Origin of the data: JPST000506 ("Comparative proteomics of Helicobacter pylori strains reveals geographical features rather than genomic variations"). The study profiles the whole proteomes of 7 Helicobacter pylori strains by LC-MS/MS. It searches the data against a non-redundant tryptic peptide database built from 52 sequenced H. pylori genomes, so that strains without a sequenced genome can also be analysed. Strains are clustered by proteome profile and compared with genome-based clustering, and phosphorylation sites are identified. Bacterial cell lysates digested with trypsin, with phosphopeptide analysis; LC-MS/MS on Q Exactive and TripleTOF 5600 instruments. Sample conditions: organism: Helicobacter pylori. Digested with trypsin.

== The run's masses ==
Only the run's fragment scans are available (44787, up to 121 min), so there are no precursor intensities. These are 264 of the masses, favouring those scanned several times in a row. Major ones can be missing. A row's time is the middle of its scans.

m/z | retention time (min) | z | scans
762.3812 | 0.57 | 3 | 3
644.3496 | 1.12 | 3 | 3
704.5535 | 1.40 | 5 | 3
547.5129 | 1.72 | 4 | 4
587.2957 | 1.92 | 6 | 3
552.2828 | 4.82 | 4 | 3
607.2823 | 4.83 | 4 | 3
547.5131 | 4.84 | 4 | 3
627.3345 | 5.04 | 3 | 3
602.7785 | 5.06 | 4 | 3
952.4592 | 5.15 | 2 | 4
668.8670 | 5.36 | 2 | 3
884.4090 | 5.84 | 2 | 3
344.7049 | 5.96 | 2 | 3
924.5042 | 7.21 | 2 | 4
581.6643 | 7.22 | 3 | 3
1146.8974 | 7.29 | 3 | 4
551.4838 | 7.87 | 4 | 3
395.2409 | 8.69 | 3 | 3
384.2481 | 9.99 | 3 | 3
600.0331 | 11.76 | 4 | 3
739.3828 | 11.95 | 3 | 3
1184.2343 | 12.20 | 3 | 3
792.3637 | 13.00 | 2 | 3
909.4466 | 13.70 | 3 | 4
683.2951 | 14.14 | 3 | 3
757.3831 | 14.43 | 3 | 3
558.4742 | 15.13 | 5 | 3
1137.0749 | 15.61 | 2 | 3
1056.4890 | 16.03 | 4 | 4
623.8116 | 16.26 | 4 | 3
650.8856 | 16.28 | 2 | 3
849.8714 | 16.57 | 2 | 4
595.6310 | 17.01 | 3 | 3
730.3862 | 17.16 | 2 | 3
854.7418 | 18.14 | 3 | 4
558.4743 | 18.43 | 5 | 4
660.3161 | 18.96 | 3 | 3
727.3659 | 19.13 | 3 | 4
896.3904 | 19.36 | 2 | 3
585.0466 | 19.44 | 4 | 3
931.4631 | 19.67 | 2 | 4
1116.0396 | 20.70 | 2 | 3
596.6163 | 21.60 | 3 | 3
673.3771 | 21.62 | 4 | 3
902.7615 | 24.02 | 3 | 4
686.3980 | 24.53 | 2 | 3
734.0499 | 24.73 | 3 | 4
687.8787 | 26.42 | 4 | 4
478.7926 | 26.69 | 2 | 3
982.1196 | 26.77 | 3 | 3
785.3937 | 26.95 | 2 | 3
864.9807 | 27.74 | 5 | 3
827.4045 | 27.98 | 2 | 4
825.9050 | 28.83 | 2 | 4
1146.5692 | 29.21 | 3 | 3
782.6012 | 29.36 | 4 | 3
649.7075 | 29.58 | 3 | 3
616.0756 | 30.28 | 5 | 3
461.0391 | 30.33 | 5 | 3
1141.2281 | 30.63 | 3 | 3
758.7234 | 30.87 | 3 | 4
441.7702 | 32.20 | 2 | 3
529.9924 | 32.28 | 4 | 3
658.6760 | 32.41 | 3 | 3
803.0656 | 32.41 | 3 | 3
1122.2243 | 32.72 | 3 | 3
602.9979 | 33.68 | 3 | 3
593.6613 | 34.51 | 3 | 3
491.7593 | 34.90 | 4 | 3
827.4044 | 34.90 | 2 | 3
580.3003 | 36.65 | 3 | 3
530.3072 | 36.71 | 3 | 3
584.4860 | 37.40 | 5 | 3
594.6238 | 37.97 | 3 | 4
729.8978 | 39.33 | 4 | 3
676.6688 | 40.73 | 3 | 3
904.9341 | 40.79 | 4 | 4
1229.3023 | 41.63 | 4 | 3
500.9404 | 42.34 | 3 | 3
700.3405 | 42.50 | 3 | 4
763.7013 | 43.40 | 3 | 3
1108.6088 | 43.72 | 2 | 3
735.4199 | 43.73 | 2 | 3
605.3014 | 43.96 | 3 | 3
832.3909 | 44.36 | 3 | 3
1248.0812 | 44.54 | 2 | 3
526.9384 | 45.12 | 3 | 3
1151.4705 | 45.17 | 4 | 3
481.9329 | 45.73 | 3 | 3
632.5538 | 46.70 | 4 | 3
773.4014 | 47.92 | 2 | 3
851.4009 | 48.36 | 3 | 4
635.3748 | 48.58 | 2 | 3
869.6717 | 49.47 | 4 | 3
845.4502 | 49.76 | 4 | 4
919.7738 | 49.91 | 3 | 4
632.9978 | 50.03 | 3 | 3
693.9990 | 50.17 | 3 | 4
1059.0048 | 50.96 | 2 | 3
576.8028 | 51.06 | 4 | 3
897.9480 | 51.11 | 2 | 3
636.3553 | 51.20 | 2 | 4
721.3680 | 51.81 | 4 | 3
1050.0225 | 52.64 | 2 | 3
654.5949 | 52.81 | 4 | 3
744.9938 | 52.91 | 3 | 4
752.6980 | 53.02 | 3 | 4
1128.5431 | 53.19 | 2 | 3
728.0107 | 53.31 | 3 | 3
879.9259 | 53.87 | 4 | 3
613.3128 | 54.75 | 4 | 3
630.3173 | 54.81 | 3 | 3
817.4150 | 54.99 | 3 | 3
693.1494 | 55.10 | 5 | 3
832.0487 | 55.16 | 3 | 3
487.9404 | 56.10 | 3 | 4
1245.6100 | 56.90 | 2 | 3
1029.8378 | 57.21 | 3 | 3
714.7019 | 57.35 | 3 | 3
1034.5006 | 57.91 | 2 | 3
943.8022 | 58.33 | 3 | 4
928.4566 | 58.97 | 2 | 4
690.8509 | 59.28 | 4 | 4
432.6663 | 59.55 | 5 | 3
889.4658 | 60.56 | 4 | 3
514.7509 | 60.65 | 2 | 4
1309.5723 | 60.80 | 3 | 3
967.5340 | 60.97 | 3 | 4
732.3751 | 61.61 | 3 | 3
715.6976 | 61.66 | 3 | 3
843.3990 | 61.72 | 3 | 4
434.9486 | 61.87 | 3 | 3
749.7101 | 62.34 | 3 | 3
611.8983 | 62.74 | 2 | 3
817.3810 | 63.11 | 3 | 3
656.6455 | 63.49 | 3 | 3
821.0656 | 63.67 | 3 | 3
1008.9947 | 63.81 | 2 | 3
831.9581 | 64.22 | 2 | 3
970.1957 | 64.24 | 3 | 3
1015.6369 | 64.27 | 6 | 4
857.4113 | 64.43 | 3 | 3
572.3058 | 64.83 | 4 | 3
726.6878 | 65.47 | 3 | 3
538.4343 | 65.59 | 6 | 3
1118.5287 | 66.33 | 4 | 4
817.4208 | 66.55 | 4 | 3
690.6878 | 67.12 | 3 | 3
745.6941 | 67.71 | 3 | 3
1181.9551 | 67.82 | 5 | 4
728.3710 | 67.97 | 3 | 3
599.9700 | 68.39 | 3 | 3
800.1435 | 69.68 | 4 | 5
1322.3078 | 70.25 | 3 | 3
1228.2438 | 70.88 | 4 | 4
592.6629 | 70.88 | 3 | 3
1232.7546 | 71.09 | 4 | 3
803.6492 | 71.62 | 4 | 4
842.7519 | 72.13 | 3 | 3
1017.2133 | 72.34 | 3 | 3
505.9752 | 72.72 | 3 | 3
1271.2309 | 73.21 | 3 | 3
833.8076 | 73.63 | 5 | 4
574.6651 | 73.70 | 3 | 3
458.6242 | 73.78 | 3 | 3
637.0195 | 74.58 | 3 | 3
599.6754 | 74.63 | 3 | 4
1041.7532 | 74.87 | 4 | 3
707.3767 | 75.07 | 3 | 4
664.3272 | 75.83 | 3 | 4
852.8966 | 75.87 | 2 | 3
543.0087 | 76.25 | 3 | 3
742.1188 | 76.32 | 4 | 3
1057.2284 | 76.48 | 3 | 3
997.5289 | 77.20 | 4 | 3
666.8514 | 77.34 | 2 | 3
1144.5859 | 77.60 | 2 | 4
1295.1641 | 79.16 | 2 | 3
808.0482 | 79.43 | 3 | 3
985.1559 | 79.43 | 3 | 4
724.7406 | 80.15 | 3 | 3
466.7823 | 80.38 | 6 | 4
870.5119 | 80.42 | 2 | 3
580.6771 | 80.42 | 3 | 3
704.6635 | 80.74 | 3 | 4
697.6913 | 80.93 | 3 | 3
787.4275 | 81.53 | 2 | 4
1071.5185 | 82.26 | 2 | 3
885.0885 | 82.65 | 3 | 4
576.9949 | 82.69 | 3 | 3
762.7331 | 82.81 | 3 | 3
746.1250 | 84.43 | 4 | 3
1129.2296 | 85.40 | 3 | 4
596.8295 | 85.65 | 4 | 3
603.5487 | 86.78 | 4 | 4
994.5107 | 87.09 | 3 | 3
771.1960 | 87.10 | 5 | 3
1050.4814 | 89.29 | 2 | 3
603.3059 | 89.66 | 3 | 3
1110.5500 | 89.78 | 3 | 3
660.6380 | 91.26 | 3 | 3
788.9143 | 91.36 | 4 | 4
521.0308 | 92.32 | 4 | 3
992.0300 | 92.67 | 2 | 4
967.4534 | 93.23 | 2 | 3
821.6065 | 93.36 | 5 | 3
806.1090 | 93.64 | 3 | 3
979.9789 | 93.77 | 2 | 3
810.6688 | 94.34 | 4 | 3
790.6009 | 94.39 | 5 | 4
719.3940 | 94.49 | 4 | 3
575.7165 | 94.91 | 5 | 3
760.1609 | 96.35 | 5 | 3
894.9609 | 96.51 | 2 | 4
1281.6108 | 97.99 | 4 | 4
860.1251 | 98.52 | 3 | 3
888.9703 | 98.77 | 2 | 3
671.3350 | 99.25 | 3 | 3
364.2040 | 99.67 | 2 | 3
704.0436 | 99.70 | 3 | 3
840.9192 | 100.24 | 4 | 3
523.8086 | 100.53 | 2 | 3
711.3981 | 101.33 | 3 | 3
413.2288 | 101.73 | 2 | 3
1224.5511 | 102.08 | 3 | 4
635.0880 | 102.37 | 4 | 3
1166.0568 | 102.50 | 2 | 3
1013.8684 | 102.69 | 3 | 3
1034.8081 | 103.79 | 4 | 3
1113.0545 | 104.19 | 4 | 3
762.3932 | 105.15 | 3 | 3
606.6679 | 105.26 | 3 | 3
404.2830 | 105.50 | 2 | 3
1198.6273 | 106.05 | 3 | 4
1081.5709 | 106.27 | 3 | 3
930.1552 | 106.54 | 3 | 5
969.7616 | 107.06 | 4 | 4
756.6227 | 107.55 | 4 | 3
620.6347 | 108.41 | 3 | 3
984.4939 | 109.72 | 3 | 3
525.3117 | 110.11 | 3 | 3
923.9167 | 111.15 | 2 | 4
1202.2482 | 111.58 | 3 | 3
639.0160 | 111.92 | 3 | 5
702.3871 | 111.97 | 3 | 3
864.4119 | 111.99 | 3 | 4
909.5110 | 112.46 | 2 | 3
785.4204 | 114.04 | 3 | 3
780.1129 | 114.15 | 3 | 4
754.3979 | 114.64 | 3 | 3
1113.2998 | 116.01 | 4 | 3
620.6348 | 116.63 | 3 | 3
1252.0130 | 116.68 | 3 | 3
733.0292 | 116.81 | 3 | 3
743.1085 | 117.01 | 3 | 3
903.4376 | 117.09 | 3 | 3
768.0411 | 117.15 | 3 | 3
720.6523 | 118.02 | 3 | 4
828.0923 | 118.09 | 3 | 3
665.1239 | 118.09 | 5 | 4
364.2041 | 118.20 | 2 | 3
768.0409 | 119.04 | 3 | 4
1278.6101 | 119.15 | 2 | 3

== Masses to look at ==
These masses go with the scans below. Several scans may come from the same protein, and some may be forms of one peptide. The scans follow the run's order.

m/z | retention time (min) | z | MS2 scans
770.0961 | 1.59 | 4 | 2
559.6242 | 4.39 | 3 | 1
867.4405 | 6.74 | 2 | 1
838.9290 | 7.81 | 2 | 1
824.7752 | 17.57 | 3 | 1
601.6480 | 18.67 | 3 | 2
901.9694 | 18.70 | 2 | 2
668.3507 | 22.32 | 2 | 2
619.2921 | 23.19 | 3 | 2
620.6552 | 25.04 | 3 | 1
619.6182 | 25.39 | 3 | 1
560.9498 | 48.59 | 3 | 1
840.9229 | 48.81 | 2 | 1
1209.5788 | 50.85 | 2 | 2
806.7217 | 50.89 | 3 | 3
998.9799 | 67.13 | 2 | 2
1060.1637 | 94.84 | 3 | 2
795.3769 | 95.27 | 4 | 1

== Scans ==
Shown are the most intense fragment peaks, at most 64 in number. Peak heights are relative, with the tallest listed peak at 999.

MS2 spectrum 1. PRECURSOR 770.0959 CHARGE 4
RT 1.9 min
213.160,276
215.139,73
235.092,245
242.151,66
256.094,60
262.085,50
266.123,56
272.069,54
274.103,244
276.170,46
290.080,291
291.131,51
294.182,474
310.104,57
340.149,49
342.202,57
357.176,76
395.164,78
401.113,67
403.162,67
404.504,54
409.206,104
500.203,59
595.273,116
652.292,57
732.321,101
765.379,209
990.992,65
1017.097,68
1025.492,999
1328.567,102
What each peak is:
215.139	internal LT
242.151	internal LQ
256.094	b3-H2O
262.085	internal EC(+57.02)-CO
266.123	internal HQ
272.069	internal EC(+57.02)-H2O
274.103	b3
276.170	y2-H2O
290.080	internal EC(+57.02)
294.182	y2
357.176	internal LQD
395.164	internal EHQ
403.162	internal C(+57.02)EL
409.206	y3
595.273	y5
765.379	y7
1025.492	y9
Possible sequences:
1. SGEC(+57.02)ELQDMTHLTGVEHQPYAVADDFK: low, 60%

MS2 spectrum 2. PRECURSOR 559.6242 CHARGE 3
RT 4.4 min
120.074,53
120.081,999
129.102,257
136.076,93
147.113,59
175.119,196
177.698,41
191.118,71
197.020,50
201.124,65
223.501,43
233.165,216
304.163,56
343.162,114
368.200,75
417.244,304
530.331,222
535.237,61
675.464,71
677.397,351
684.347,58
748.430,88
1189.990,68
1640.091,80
What each peak is:
120.081	Imm-F
175.119	y1
304.163	y2
343.162	b4
417.244	y3
530.331	y4
677.397	y5
748.430	y6
Possible sequences:
1. IGGDITNEEAFLIER: very high, 99%

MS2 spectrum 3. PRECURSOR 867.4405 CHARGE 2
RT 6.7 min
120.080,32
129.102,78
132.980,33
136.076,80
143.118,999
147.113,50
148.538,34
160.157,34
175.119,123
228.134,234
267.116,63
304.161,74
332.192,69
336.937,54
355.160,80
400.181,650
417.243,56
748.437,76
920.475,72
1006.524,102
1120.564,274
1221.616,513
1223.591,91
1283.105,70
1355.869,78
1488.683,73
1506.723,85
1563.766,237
Against scan 2, this peptide measures about 57.02 Da heavier. The peaks in common include scan 2's y1, y2, y3 and y6. Moved by the same mass: scan 2's b4 to 400.181.
What each peak is:
120.080	Imm-F
143.118	a1
175.119	y1
228.134	b2
304.161	y2
332.192	internal AFL
400.181	b4
417.243	y3
748.437	y6
1006.524	y8
1120.564	y9
1221.616	y10
1563.766	y14
Possible sequences:
1. (+57.02)-IGGDITNEEAFLIER: moderate, 70%

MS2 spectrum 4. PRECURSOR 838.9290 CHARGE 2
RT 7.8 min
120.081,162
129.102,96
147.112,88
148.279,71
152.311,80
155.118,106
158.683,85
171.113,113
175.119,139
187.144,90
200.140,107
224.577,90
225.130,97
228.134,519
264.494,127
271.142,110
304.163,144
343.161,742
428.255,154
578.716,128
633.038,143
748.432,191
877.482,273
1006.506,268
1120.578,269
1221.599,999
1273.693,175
The same neutral mass as scan 2, at another charge, but 3 min later. The peaks in common include that scan's b4, y1, y2 and y6.
What each peak is:
120.081	Imm-F
171.113	b2
175.119	y1
200.140	a3
228.134	b3
304.163	y2
343.161	b4
748.432	y6
877.482	y7
1006.506	y8
1120.578	y9
1221.599	y10
Possible sequences:
1. IGGDITNEEAFLIER: very high, 99%

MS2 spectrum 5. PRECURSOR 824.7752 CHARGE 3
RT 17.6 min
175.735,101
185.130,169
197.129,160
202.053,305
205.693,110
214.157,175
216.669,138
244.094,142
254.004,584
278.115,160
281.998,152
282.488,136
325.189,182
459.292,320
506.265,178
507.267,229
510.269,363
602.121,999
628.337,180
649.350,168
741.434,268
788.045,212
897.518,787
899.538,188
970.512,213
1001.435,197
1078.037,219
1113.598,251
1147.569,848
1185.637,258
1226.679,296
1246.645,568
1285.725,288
What each peak is:
459.292	y4
506.265	internal TQIY
510.269	internal PNNIA
628.337	b5
741.434	b6
897.518	y8
1113.598	y10
1147.569	b9
1226.679	y11
1246.645	b10
Possible sequences:
1. ERITQIYNEVLESPNNIALQK: high, 90%

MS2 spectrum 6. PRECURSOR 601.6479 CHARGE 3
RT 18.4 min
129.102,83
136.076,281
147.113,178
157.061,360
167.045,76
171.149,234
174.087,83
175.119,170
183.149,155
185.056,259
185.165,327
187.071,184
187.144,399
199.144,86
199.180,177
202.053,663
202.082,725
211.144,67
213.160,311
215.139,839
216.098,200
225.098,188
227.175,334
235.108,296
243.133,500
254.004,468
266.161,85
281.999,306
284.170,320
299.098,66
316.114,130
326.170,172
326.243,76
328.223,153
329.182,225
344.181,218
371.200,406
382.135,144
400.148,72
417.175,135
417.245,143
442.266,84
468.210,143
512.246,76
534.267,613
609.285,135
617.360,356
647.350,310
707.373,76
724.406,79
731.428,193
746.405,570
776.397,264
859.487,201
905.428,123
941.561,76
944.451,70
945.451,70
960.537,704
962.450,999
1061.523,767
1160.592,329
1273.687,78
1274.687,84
What each peak is:
129.102	y1-H2O
136.076	Imm-Y
147.113	y1
174.087	a2
185.056	b2-NH3
202.082	b2
266.161	y2-H2O
284.170	y2
299.098	b3-NH3
316.114	internal GEE
326.243	internal LLV
328.223	internal TLL
329.182	internal NTL
371.200	y3
400.148	b4-NH3
417.175	b4
442.266	internal NTLL
512.246	b5-H2O
534.267	y4
647.350	y5
724.406	b7-H2O
776.397	y6
905.428	y7
944.451	y8-H2O
945.451	y8-NH3
962.450	y8
1061.523	y9
1160.592	y10
1273.687	y11
1274.687	y11 iso1
Possible sequences:
1. SNNTLLVVGEEIYSHK: very high, 99%

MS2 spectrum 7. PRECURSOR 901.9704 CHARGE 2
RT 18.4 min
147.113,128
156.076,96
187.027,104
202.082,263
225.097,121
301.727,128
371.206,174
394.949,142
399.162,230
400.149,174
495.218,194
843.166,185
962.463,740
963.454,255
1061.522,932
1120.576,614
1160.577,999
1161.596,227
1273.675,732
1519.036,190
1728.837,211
The same neutral mass as scan 6, in a different charge state and at about the same time. Recurring here: that scan's b2, y1, y3, y8, y9, y10 and y11.
What each peak is:
147.113	y1
202.082	b2
225.097	internal SH
371.206	y3
399.162	b4-H2O
400.149	b4-NH3
962.463	y8
963.454	y8 iso1
1061.522	y9
1160.577	y10
1161.596	y10 iso1
1273.675	y11
Possible sequences:
1. SNNTLLVVGEEIYSHK: high, 90%

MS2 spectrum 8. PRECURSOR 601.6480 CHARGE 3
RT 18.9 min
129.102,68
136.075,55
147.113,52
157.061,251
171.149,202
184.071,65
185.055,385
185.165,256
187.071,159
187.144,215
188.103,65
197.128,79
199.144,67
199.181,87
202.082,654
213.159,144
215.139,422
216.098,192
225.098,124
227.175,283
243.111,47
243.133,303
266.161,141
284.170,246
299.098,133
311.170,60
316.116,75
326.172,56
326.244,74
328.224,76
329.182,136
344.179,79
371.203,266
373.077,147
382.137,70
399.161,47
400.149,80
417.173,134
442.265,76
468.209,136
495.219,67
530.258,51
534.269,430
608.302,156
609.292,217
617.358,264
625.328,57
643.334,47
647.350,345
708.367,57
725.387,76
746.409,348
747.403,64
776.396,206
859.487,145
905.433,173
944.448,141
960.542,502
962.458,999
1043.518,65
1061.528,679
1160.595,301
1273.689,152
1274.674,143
Same precursor as scan 6. The peaks in common include that scan's y4, y5, y6, y7, y8, y9, y10 and y11.
What each peak is:
129.102	y1-H2O
136.075	Imm-Y
147.113	y1
171.149	internal VV-CO
184.071	b2-H2O
185.055	b2-NH3
185.165	internal LV-CO
187.071	internal GE
187.144	internal TL-CO
188.103	internal NT-CO
197.128	internal TL-H2O
199.144	internal VV
199.181	internal LL-CO
202.082	b2
213.159	internal LV
215.139	internal TL
216.098	internal NT
225.098	internal SH
227.175	internal LL
243.133	internal EI
266.161	y2-H2O
284.170	y2
299.098	b3-NH3
311.170	internal NTL-H2O
316.116	internal GEE
326.244	internal LLV
328.224	internal TLL
329.182	internal NTL
371.203	y3
399.161	b4-H2O
400.149	b4-NH3
417.173	b4
442.265	internal NTLL
530.258	b5
534.269	y4
625.328	b6-H2O
643.334	b6
647.350	y5
725.387	b7-NH3
776.396	y6
905.433	y7
944.448	y8-H2O
962.458	y8
1043.518	y9-H2O
1061.528	y9
1160.595	y10
1273.689	y11
1274.674	y11 iso1
Possible sequences:
1. SNNTLLVVGEEIYSHK: very high, 99%

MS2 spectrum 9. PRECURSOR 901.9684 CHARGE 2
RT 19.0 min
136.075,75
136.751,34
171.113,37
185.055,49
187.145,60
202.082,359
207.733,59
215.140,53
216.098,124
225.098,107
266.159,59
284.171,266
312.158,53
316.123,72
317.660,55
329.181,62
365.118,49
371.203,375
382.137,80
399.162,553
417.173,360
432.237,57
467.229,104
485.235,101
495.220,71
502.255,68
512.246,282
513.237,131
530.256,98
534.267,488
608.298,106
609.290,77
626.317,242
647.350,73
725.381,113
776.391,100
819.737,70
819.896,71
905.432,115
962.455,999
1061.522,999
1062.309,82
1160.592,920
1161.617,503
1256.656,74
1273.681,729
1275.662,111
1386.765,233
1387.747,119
The same neutral mass as scan 8, at another charge and at about the same time. The peaks in common include that scan's y4, y5, y6, y7, y8, y9, y10 and y11.
What each peak is:
136.075	Imm-Y
185.055	b2-NH3
187.145	internal TL-CO
202.082	b2
215.140	internal TL
216.098	internal NT
225.098	internal SH
266.159	y2-H2O
284.171	y2
316.123	b3
329.181	internal NTL
371.203	y3
399.162	b4-H2O
417.173	b4
502.255	a5
512.246	b5-H2O
513.237	b5-NH3
530.256	b5
534.267	y4
626.317	b6-NH3
647.350	y5
725.381	b7-NH3
776.391	y6
905.432	y7
962.455	y8
1061.522	y9
1160.592	y10
1256.656	y11-NH3
1273.681	y11
1386.765	y12
1387.747	y12 iso1
Possible sequences:
1. SNNTLLVVGEEIYSHK: very high, 99%

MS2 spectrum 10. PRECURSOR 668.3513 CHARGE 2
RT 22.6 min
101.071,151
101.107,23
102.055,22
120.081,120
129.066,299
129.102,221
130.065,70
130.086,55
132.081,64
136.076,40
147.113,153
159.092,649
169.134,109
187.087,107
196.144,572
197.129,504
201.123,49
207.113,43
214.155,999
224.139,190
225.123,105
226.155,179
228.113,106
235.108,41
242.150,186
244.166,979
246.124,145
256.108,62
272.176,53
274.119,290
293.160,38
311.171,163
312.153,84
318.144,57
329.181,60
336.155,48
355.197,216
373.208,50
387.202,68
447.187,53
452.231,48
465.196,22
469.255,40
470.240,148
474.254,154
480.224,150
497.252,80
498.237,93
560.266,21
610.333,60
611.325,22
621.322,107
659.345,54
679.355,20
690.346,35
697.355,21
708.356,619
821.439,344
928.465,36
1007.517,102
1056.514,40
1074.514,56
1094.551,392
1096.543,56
What each peak is:
101.071	a1
101.107	Imm-K
102.055	Imm-E
120.081	Imm-F
129.102	y1-H2O
130.086	y1-NH3
147.113	y1
159.092	Imm-W
201.123	internal IS
207.113	internal SF-CO
214.155	a2
224.139	b2-H2O
225.123	b2-NH3
226.155	y2-H2O
235.108	internal SF
242.150	b2
244.166	y2
246.124	internal SW-CO
256.108	internal SW-H2O
274.119	internal SW
312.153	b3-NH3
318.144	internal SFT-H2O
329.181	b3
336.155	internal SFT
355.197	y3-H2O
373.208	y3
387.202	internal ISW
465.196	internal SFTE
474.254	y4
497.252	b4-H2O
498.237	b4-NH3
610.333	b5-H2O
611.325	b5-NH3
621.322	y5
659.345	prec-H2O++
690.346	y6-H2O
708.356	y6
821.439	y7
1007.517	y8
1074.514	b9-H2O
1094.551	y9
Possible sequences:
1. QISWISFTEPK: very high, 99%

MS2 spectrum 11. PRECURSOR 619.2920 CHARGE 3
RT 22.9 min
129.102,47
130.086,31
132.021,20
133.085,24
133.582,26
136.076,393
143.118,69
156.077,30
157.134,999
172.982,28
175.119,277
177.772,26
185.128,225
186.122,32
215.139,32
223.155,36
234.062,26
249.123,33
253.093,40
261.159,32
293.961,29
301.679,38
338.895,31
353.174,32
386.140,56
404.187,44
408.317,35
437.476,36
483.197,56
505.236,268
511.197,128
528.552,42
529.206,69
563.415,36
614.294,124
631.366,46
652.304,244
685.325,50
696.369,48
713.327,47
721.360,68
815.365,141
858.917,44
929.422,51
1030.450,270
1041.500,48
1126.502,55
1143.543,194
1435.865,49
What each peak is:
136.076	Imm-Y
157.134	a2
175.119	y1
185.128	b2
215.139	internal LT
249.123	internal FT
253.093	internal DH
404.187	y3
505.236	y4
529.206	internal EFDH
652.304	y5
685.325	a6
713.327	b6
815.365	y6
1030.450	y8
1041.500	b9
1126.502	y9-NH3
1143.543	y9
Possible sequences:
1. AIEFDHLTNYFTNDR: low, 50%
2. ALEFDHLTNYFTNDR: low, 50%
I/L variants: identical fragment masses.

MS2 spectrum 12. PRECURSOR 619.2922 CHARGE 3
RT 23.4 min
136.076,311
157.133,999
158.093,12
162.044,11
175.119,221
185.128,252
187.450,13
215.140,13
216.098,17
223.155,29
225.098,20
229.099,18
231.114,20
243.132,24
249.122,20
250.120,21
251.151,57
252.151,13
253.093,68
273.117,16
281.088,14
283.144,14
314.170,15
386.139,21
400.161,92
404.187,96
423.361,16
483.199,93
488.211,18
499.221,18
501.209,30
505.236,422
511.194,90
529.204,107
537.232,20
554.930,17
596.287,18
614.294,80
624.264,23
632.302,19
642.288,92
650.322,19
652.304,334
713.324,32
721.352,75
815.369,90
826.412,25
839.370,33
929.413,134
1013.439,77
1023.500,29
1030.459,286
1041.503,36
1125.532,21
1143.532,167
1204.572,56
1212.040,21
What each peak is:
136.076	Imm-Y
157.133	a2
158.093	y1-NH3
175.119	y1
185.128	b2
215.140	internal LT
216.098	internal TN
223.155	internal HL-CO
225.098	internal DH-CO
231.114	internal FT-H2O
243.132	internal IE
249.122	internal FT
251.151	internal HL
252.151	internal HL iso1
253.093	internal DH
273.117	y2-NH3
314.170	b3
400.161	internal FDH
404.187	y3
488.211	y4-NH3
505.236	y4
529.204	internal EFDH
652.304	y5
713.324	b6
815.369	y6
826.412	b7
929.413	y7
1013.439	y8-NH3
1023.500	b9-H2O
1030.459	y8
1041.503	b9
1125.532	y9-H2O
1143.532	y9
1204.572	b10
Possible sequences:
1. AIEFDHLTNYFTNDR: low, 50%
2. ALEFDHLTNYFTNDR: low, 50%
I/L variants: identical fragment masses.

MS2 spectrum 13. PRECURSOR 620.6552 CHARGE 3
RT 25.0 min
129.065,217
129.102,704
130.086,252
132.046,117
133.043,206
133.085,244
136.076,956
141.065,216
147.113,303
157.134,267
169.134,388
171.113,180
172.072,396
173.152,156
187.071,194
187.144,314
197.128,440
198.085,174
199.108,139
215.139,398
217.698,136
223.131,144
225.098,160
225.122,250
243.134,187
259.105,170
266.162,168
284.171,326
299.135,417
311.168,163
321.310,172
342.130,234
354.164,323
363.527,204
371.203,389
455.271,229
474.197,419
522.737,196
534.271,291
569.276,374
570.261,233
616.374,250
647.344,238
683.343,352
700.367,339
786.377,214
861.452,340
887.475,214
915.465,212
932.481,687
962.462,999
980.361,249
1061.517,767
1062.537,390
Compared with scan 7, this peptide measures about 57.02 Da heavier. Shared peaks include that scan's y1, y3, y8 and y9. Moved by the same mass: scan 7's b2 to 259.105.
What each peak is:
129.102	y1-H2O
130.086	y1-NH3
136.076	Imm-Y
147.113	y1
187.071	internal GE
187.144	internal TL-CO
197.128	internal TL-H2O
215.139	internal TL
225.098	internal SH
225.122	internal EI-H2O
243.134	internal EI
259.105	b2
266.162	y2-H2O
284.171	y2
371.203	y3
474.197	b4
534.271	y4
569.276	b5-H2O
570.261	b5-NH3
647.344	y5
683.343	b6-NH3
700.367	b6
962.462	y8
1061.517	y9
1062.537	y9 iso1
Possible sequences:
1. (+57.02)-SNNTLLVVGEEIYSHK: moderate, 70%

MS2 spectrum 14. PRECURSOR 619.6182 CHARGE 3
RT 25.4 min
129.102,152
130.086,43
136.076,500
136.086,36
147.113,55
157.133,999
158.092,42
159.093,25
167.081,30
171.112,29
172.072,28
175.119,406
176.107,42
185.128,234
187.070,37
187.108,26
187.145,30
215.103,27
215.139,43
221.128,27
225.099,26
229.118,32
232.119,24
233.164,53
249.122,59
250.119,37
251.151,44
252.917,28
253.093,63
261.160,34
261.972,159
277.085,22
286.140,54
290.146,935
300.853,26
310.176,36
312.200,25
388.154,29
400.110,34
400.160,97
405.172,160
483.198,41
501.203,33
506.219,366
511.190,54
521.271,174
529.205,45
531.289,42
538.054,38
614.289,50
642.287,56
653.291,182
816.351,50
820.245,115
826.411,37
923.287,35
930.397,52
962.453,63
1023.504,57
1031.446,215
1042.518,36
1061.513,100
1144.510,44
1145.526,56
What each peak is:
136.076	Imm-Y
157.133	a2
158.092	y1-NH3
175.119	y1
185.128	b2
187.145	internal LT-CO
215.139	internal LT
221.128	internal FT-CO
225.099	internal DH-CO
249.122	internal FT
251.151	internal HL
253.093	internal DH
290.146	y2
400.160	y6-NH3++
405.172	y3
506.219	y4
529.205	internal EFDH
653.291	y5
816.351	y6
826.411	b7
930.397	y7
1023.504	b9-H2O
1031.446	y8
1144.510	y9
1145.526	y9 iso1
Possible sequences:
1. AIEFDHLTNYFTN(+0.98)DR: low, 50%
2. ALEFDHLTNYFTN(+0.98)DR: low, 50%
I/L variants: identical fragment masses.

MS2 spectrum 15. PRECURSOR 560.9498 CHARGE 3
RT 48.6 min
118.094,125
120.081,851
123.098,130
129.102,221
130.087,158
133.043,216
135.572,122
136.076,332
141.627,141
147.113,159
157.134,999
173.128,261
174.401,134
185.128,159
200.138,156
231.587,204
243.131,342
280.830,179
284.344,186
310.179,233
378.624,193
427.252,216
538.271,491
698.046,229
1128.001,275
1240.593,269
What each peak is:
129.102	y1-H2O
130.087	y1-NH3
133.043	Imm-C(cam)
136.076	Imm-Y
147.113	y1
157.134	a2
185.128	b2
243.131	internal LE
310.179	y2
427.252	b4
538.271	y4
1240.593	b11
Possible sequences:
1. ALELLESLNC(+57.02)PMYK: high, 90%

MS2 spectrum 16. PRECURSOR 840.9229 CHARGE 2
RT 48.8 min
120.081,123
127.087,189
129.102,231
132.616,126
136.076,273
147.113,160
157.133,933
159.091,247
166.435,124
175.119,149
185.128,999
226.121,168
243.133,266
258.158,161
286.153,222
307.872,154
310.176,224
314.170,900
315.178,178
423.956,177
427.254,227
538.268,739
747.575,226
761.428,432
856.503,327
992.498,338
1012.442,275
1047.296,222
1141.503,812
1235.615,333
The same neutral mass as scan 15, in a different charge state and at about the same time. Shared peaks include that scan's b2, b4, y1, y2 and y4.
What each peak is:
129.102	y1-H2O
136.076	Imm-Y
147.113	y1
157.133	a2
185.128	b2
243.133	internal LE
310.176	y2
314.170	b3
315.178	b3 iso1
427.254	b4
538.268	y4
1141.503	y9
Possible sequences:
1. ALELLESLNC(+57.02)PMYK: very high, 99%

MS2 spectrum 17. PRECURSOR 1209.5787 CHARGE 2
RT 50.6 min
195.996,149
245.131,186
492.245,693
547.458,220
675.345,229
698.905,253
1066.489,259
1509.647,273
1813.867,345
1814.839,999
What each peak is:
492.245	b5
675.345	y6
1066.489	y10
1813.867	y16
Possible sequences:
1. SAGIYIPTIC(+57.02)YLSGC(+57.02)SPTVAC(+57.02)K: low, 60%

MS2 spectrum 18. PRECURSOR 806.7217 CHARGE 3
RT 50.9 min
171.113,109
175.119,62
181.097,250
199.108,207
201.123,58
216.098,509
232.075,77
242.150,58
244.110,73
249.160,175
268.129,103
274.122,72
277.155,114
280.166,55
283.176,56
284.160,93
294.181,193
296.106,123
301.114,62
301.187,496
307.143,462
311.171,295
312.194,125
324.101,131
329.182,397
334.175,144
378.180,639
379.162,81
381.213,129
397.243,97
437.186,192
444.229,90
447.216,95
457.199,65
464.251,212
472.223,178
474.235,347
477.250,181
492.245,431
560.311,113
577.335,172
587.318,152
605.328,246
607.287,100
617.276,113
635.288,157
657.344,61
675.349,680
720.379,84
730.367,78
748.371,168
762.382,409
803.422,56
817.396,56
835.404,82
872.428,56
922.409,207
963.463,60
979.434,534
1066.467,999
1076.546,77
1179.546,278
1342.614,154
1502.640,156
What each peak is:
171.113	internal GI
181.097	internal PT-H2O
199.108	internal PT
201.123	internal LS
216.098	b3
232.075	internal AC(+57.02)
242.150	internal AGI
249.160	internal IY-CO
274.122	internal IC(+57.02)
277.155	internal IY
294.181	internal IPT-H2O
296.106	internal C(+57.02)Y-CO
301.187	a4
307.143	y2
311.171	b4-H2O
312.194	internal IPT
324.101	internal C(+57.02)Y
329.182	b4
334.175	internal GIY
378.180	y3
437.186	internal IC(+57.02)Y
464.251	a5
472.223	internal PTIC(+57.02)
474.235	b5-H2O
477.250	y4
492.245	b5
577.335	a6
587.318	b6-H2O
605.328	b6
635.288	internal PTIC(+57.02)Y
657.344	y6-H2O
675.349	y6
748.371	internal PTIC(+57.02)YL
762.382	y7
803.422	b8
922.409	y8
979.434	y9
1066.467	y10
1076.546	b10
1179.546	y11
1342.614	y12
1502.640	y13
Possible sequences:
1. SAGIYIPTIC(+57.02)YLSGC(+57.02)SPTVAC(+57.02)K: very high, 99%

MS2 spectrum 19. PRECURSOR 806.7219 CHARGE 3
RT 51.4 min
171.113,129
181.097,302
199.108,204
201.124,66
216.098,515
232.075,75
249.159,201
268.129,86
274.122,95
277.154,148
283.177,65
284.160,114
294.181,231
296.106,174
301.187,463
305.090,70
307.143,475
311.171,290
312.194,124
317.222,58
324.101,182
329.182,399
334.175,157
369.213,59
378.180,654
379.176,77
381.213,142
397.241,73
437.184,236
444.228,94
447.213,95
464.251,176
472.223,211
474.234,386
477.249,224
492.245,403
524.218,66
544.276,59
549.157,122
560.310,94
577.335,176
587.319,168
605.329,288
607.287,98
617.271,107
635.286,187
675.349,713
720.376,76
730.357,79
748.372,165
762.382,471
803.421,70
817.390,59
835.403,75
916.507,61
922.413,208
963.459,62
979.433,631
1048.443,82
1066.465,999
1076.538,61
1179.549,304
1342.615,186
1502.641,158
The same precursor as scan 18. The peaks in common include that scan's y6, y7, y8, y9, y10, y11, y12 and y13.
What each peak is:
171.113	internal GI
181.097	internal PT-H2O
199.108	internal PT
201.124	internal LS
216.098	b3
232.075	internal AC(+57.02)
249.159	internal IY-CO
274.122	internal IC(+57.02)
277.154	internal IY
294.181	internal IPT-H2O
296.106	internal C(+57.02)Y-CO
301.187	a4
305.090	internal SGC(+57.02)
307.143	y2
311.171	b4-H2O
312.194	internal IPT
324.101	internal C(+57.02)Y
329.182	b4
334.175	internal GIY
369.213	internal PTVA
378.180	y3
437.184	internal IC(+57.02)Y
464.251	a5
472.223	internal PTIC(+57.02)
474.234	b5-H2O
477.249	y4
492.245	b5
524.218	internal C(+57.02)YLS
577.335	a6
587.319	b6-H2O
605.329	b6
635.286	internal PTIC(+57.02)Y
675.349	y6
748.372	internal PTIC(+57.02)YL
762.382	y7
916.507	b9
922.413	y8
979.433	y9
1066.465	y10
1076.538	b10
1179.549	y11
1342.615	y12
1502.641	y13
Possible sequences:
1. SAGIYIPTIC(+57.02)YLSGC(+57.02)SPTVAC(+57.02)K: very high, 99%

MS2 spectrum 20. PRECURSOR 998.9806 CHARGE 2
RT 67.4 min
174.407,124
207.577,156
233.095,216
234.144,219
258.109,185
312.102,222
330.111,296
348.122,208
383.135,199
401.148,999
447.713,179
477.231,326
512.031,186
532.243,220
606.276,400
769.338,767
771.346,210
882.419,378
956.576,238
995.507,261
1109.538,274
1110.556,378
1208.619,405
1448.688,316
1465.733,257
What each peak is:
233.095	a2
234.144	y2
258.109	internal QE
330.111	b3-H2O
348.122	b3
401.148	b4-H2O
477.231	y4
532.243	b5
606.276	y5
769.338	y6
771.346	b7-H2O
882.419	y7
995.507	y8
1109.538	y9
1110.556	y9 iso1
1208.619	y10
1448.688	y12-NH3
1465.733	y12
Possible sequences:
1. EMSALQEVNLLYEENSK: very high, 99%

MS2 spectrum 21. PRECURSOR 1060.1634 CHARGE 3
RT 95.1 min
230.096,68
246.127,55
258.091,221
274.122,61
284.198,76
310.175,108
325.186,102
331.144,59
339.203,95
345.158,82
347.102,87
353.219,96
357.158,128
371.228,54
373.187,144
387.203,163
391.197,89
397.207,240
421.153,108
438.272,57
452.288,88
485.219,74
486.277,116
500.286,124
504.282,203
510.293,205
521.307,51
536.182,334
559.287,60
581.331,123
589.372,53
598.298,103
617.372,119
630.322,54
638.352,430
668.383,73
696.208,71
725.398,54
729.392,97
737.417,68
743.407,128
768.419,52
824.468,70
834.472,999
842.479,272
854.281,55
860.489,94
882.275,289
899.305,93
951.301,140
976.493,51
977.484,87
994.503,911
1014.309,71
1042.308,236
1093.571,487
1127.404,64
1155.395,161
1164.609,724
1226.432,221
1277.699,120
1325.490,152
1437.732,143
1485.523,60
What each peak is:
230.096	internal PC(+57.02)-CO
246.127	internal C(+57.02)I-CO
258.091	internal PC(+57.02)
274.122	internal C(+57.02)I
284.198	b3
310.175	y2
325.186	internal PVGA
331.144	internal AVC(+57.02)
345.158	internal C(+57.02)IA
347.102	internal C(+57.02)GE
353.219	b4-H2O
357.158	internal VPC(+57.02)
371.228	b4
391.197	internal SFVG
397.207	y3
421.153	internal PC(+57.02)Y
438.272	internal PVGAL
500.286	b5-H2O
510.293	y4
536.182	internal PC(+57.02)YD
581.331	y5
589.372	a6
617.372	b6
638.352	y6
696.208	internal PC(+57.02)YDC(+57.02)
737.417	y7
743.407	b8-H2O
834.472	y8
842.479	b9-H2O
860.489	b9
976.493	y9-H2O
977.484	y9-NH3
994.503	y9
1093.571	y10
1164.609	y11
1277.699	y12
1437.732	y13
Possible sequences:
1. GIISFVGSVPC(+57.02)YDC(+57.02)GEC(+57.02)IAVC(+57.02)PVGALSYK: very high, 99%

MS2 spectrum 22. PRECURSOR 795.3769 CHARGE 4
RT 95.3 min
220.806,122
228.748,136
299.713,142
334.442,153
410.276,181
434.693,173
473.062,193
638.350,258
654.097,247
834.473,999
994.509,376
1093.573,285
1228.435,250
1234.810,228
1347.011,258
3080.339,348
Same neutral mass as scan 21, at another charge and at about the same time. Recurring here: that scan's y6, y8, y9 and y10.
What each peak is:
638.350	y6
834.473	y8
994.509	y9
1093.573	y10
Possible sequences:
1. GIISFVGSVPC(+57.02)YDC(+57.02)GEC(+57.02)IAVC(+57.02)PVGALSYK: low, 60%

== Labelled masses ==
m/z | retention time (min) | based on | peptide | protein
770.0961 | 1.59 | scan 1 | SGEC(+57.02)ELQDMTHLTGVEHQPYAVADDFK (uncertain) | NADH-quinone oxidoreductase subunit G (A0A7K1P0K7), if the peptide is right
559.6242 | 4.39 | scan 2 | IGGDITNEEAFLIER | NADH-quinone oxidoreductase subunit G (A0A7K1P0K7)
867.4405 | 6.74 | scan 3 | (+57.02)-IGGDITNEEAFLIER (uncertain) | NADH-quinone oxidoreductase subunit G (A0A7K1P0K7), if the peptide is right
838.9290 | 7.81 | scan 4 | IGGDITNEEAFLIER | NADH-quinone oxidoreductase subunit G (A0A7K1P0K7)
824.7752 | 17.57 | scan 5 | ERITQIYNEVLESPNNIALQK | 50S ribosomal protein L22 (A0AAE7DU84)
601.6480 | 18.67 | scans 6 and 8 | SNNTLLVVGEEIYSHK | NADH-quinone oxidoreductase subunit G (A0A7K1P0K7)
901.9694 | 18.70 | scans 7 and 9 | SNNTLLVVGEEIYSHK | NADH-quinone oxidoreductase subunit G (A0A7K1P0K7)
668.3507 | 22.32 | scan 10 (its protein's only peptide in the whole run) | QISWISFTEPK | Outer membrane protein (A0A1Q9JC72) (rests on one peptide)
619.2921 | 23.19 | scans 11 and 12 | AIEFDHLTNYFTNDR (I or L uncertain) | NADH-quinone oxidoreductase subunit G (A0A7K1P0K7)
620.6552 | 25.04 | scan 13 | (+57.02)-SNNTLLVVGEEIYSHK (uncertain) | NADH-quinone oxidoreductase subunit G (A0A7K1P0K7), if the peptide is right
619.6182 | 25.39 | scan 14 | AIEFDHLTNYFTN(+0.98)DR (I or L uncertain) | NADH-quinone oxidoreductase subunit G (A0A7K1P0K7)
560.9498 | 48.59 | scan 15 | ALELLESLNC(+57.02)PMYK | Pseudaminic acid synthase (A0A2A6XFA1)
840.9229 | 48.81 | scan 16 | ALELLESLNC(+57.02)PMYK | Pseudaminic acid synthase (A0A2A6XFA1)
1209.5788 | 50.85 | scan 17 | SAGIYIPTIC(+57.02)YLSGC(+57.02)SPTVAC(+57.02)K (uncertain) | NADH-quinone oxidoreductase subunit G (A0A7K1P0K7), if the peptide is right
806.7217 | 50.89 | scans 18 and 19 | SAGIYIPTIC(+57.02)YLSGC(+57.02)SPTVAC(+57.02)K | NADH-quinone oxidoreductase subunit G (A0A7K1P0K7)
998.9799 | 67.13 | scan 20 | EMSALQEVNLLYEENSK | 50S ribosomal protein L22 (A0AAE7DU84)
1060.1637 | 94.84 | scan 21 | GIISFVGSVPC(+57.02)YDC(+57.02)GEC(+57.02)IAVC(+57.02)PVGALSYK | NADH-quinone oxidoreductase subunit G (A0A7K1P0K7)
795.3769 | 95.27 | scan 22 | GIISFVGSVPC(+57.02)YDC(+57.02)GEC(+57.02)IAVC(+57.02)PVGALSYK (uncertain) | NADH-quinone oxidoreductase subunit G (A0A7K1P0K7), if the peptide is right

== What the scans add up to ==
- Scans 2, 4, 6, 7, 8, 9, 11, 12, 14, 18, 19 and 21: 5 peptides of NADH-quinone oxidoreductase subunit G (F7218_03820, A0A7K1P0K7). These scans cover residues 25-46, 193-221, 311-325, 543-558 and 696-710 of its 844 residues. Scans 1, 3, 13, 17 and 22 may belong here too.
- Scans 5 and 20: 2 peptides of 50S ribosomal protein L22 (HK440_03265, A0AAE7DU84). These scans cover residues 64-84 and 148-164 of its 218 residues.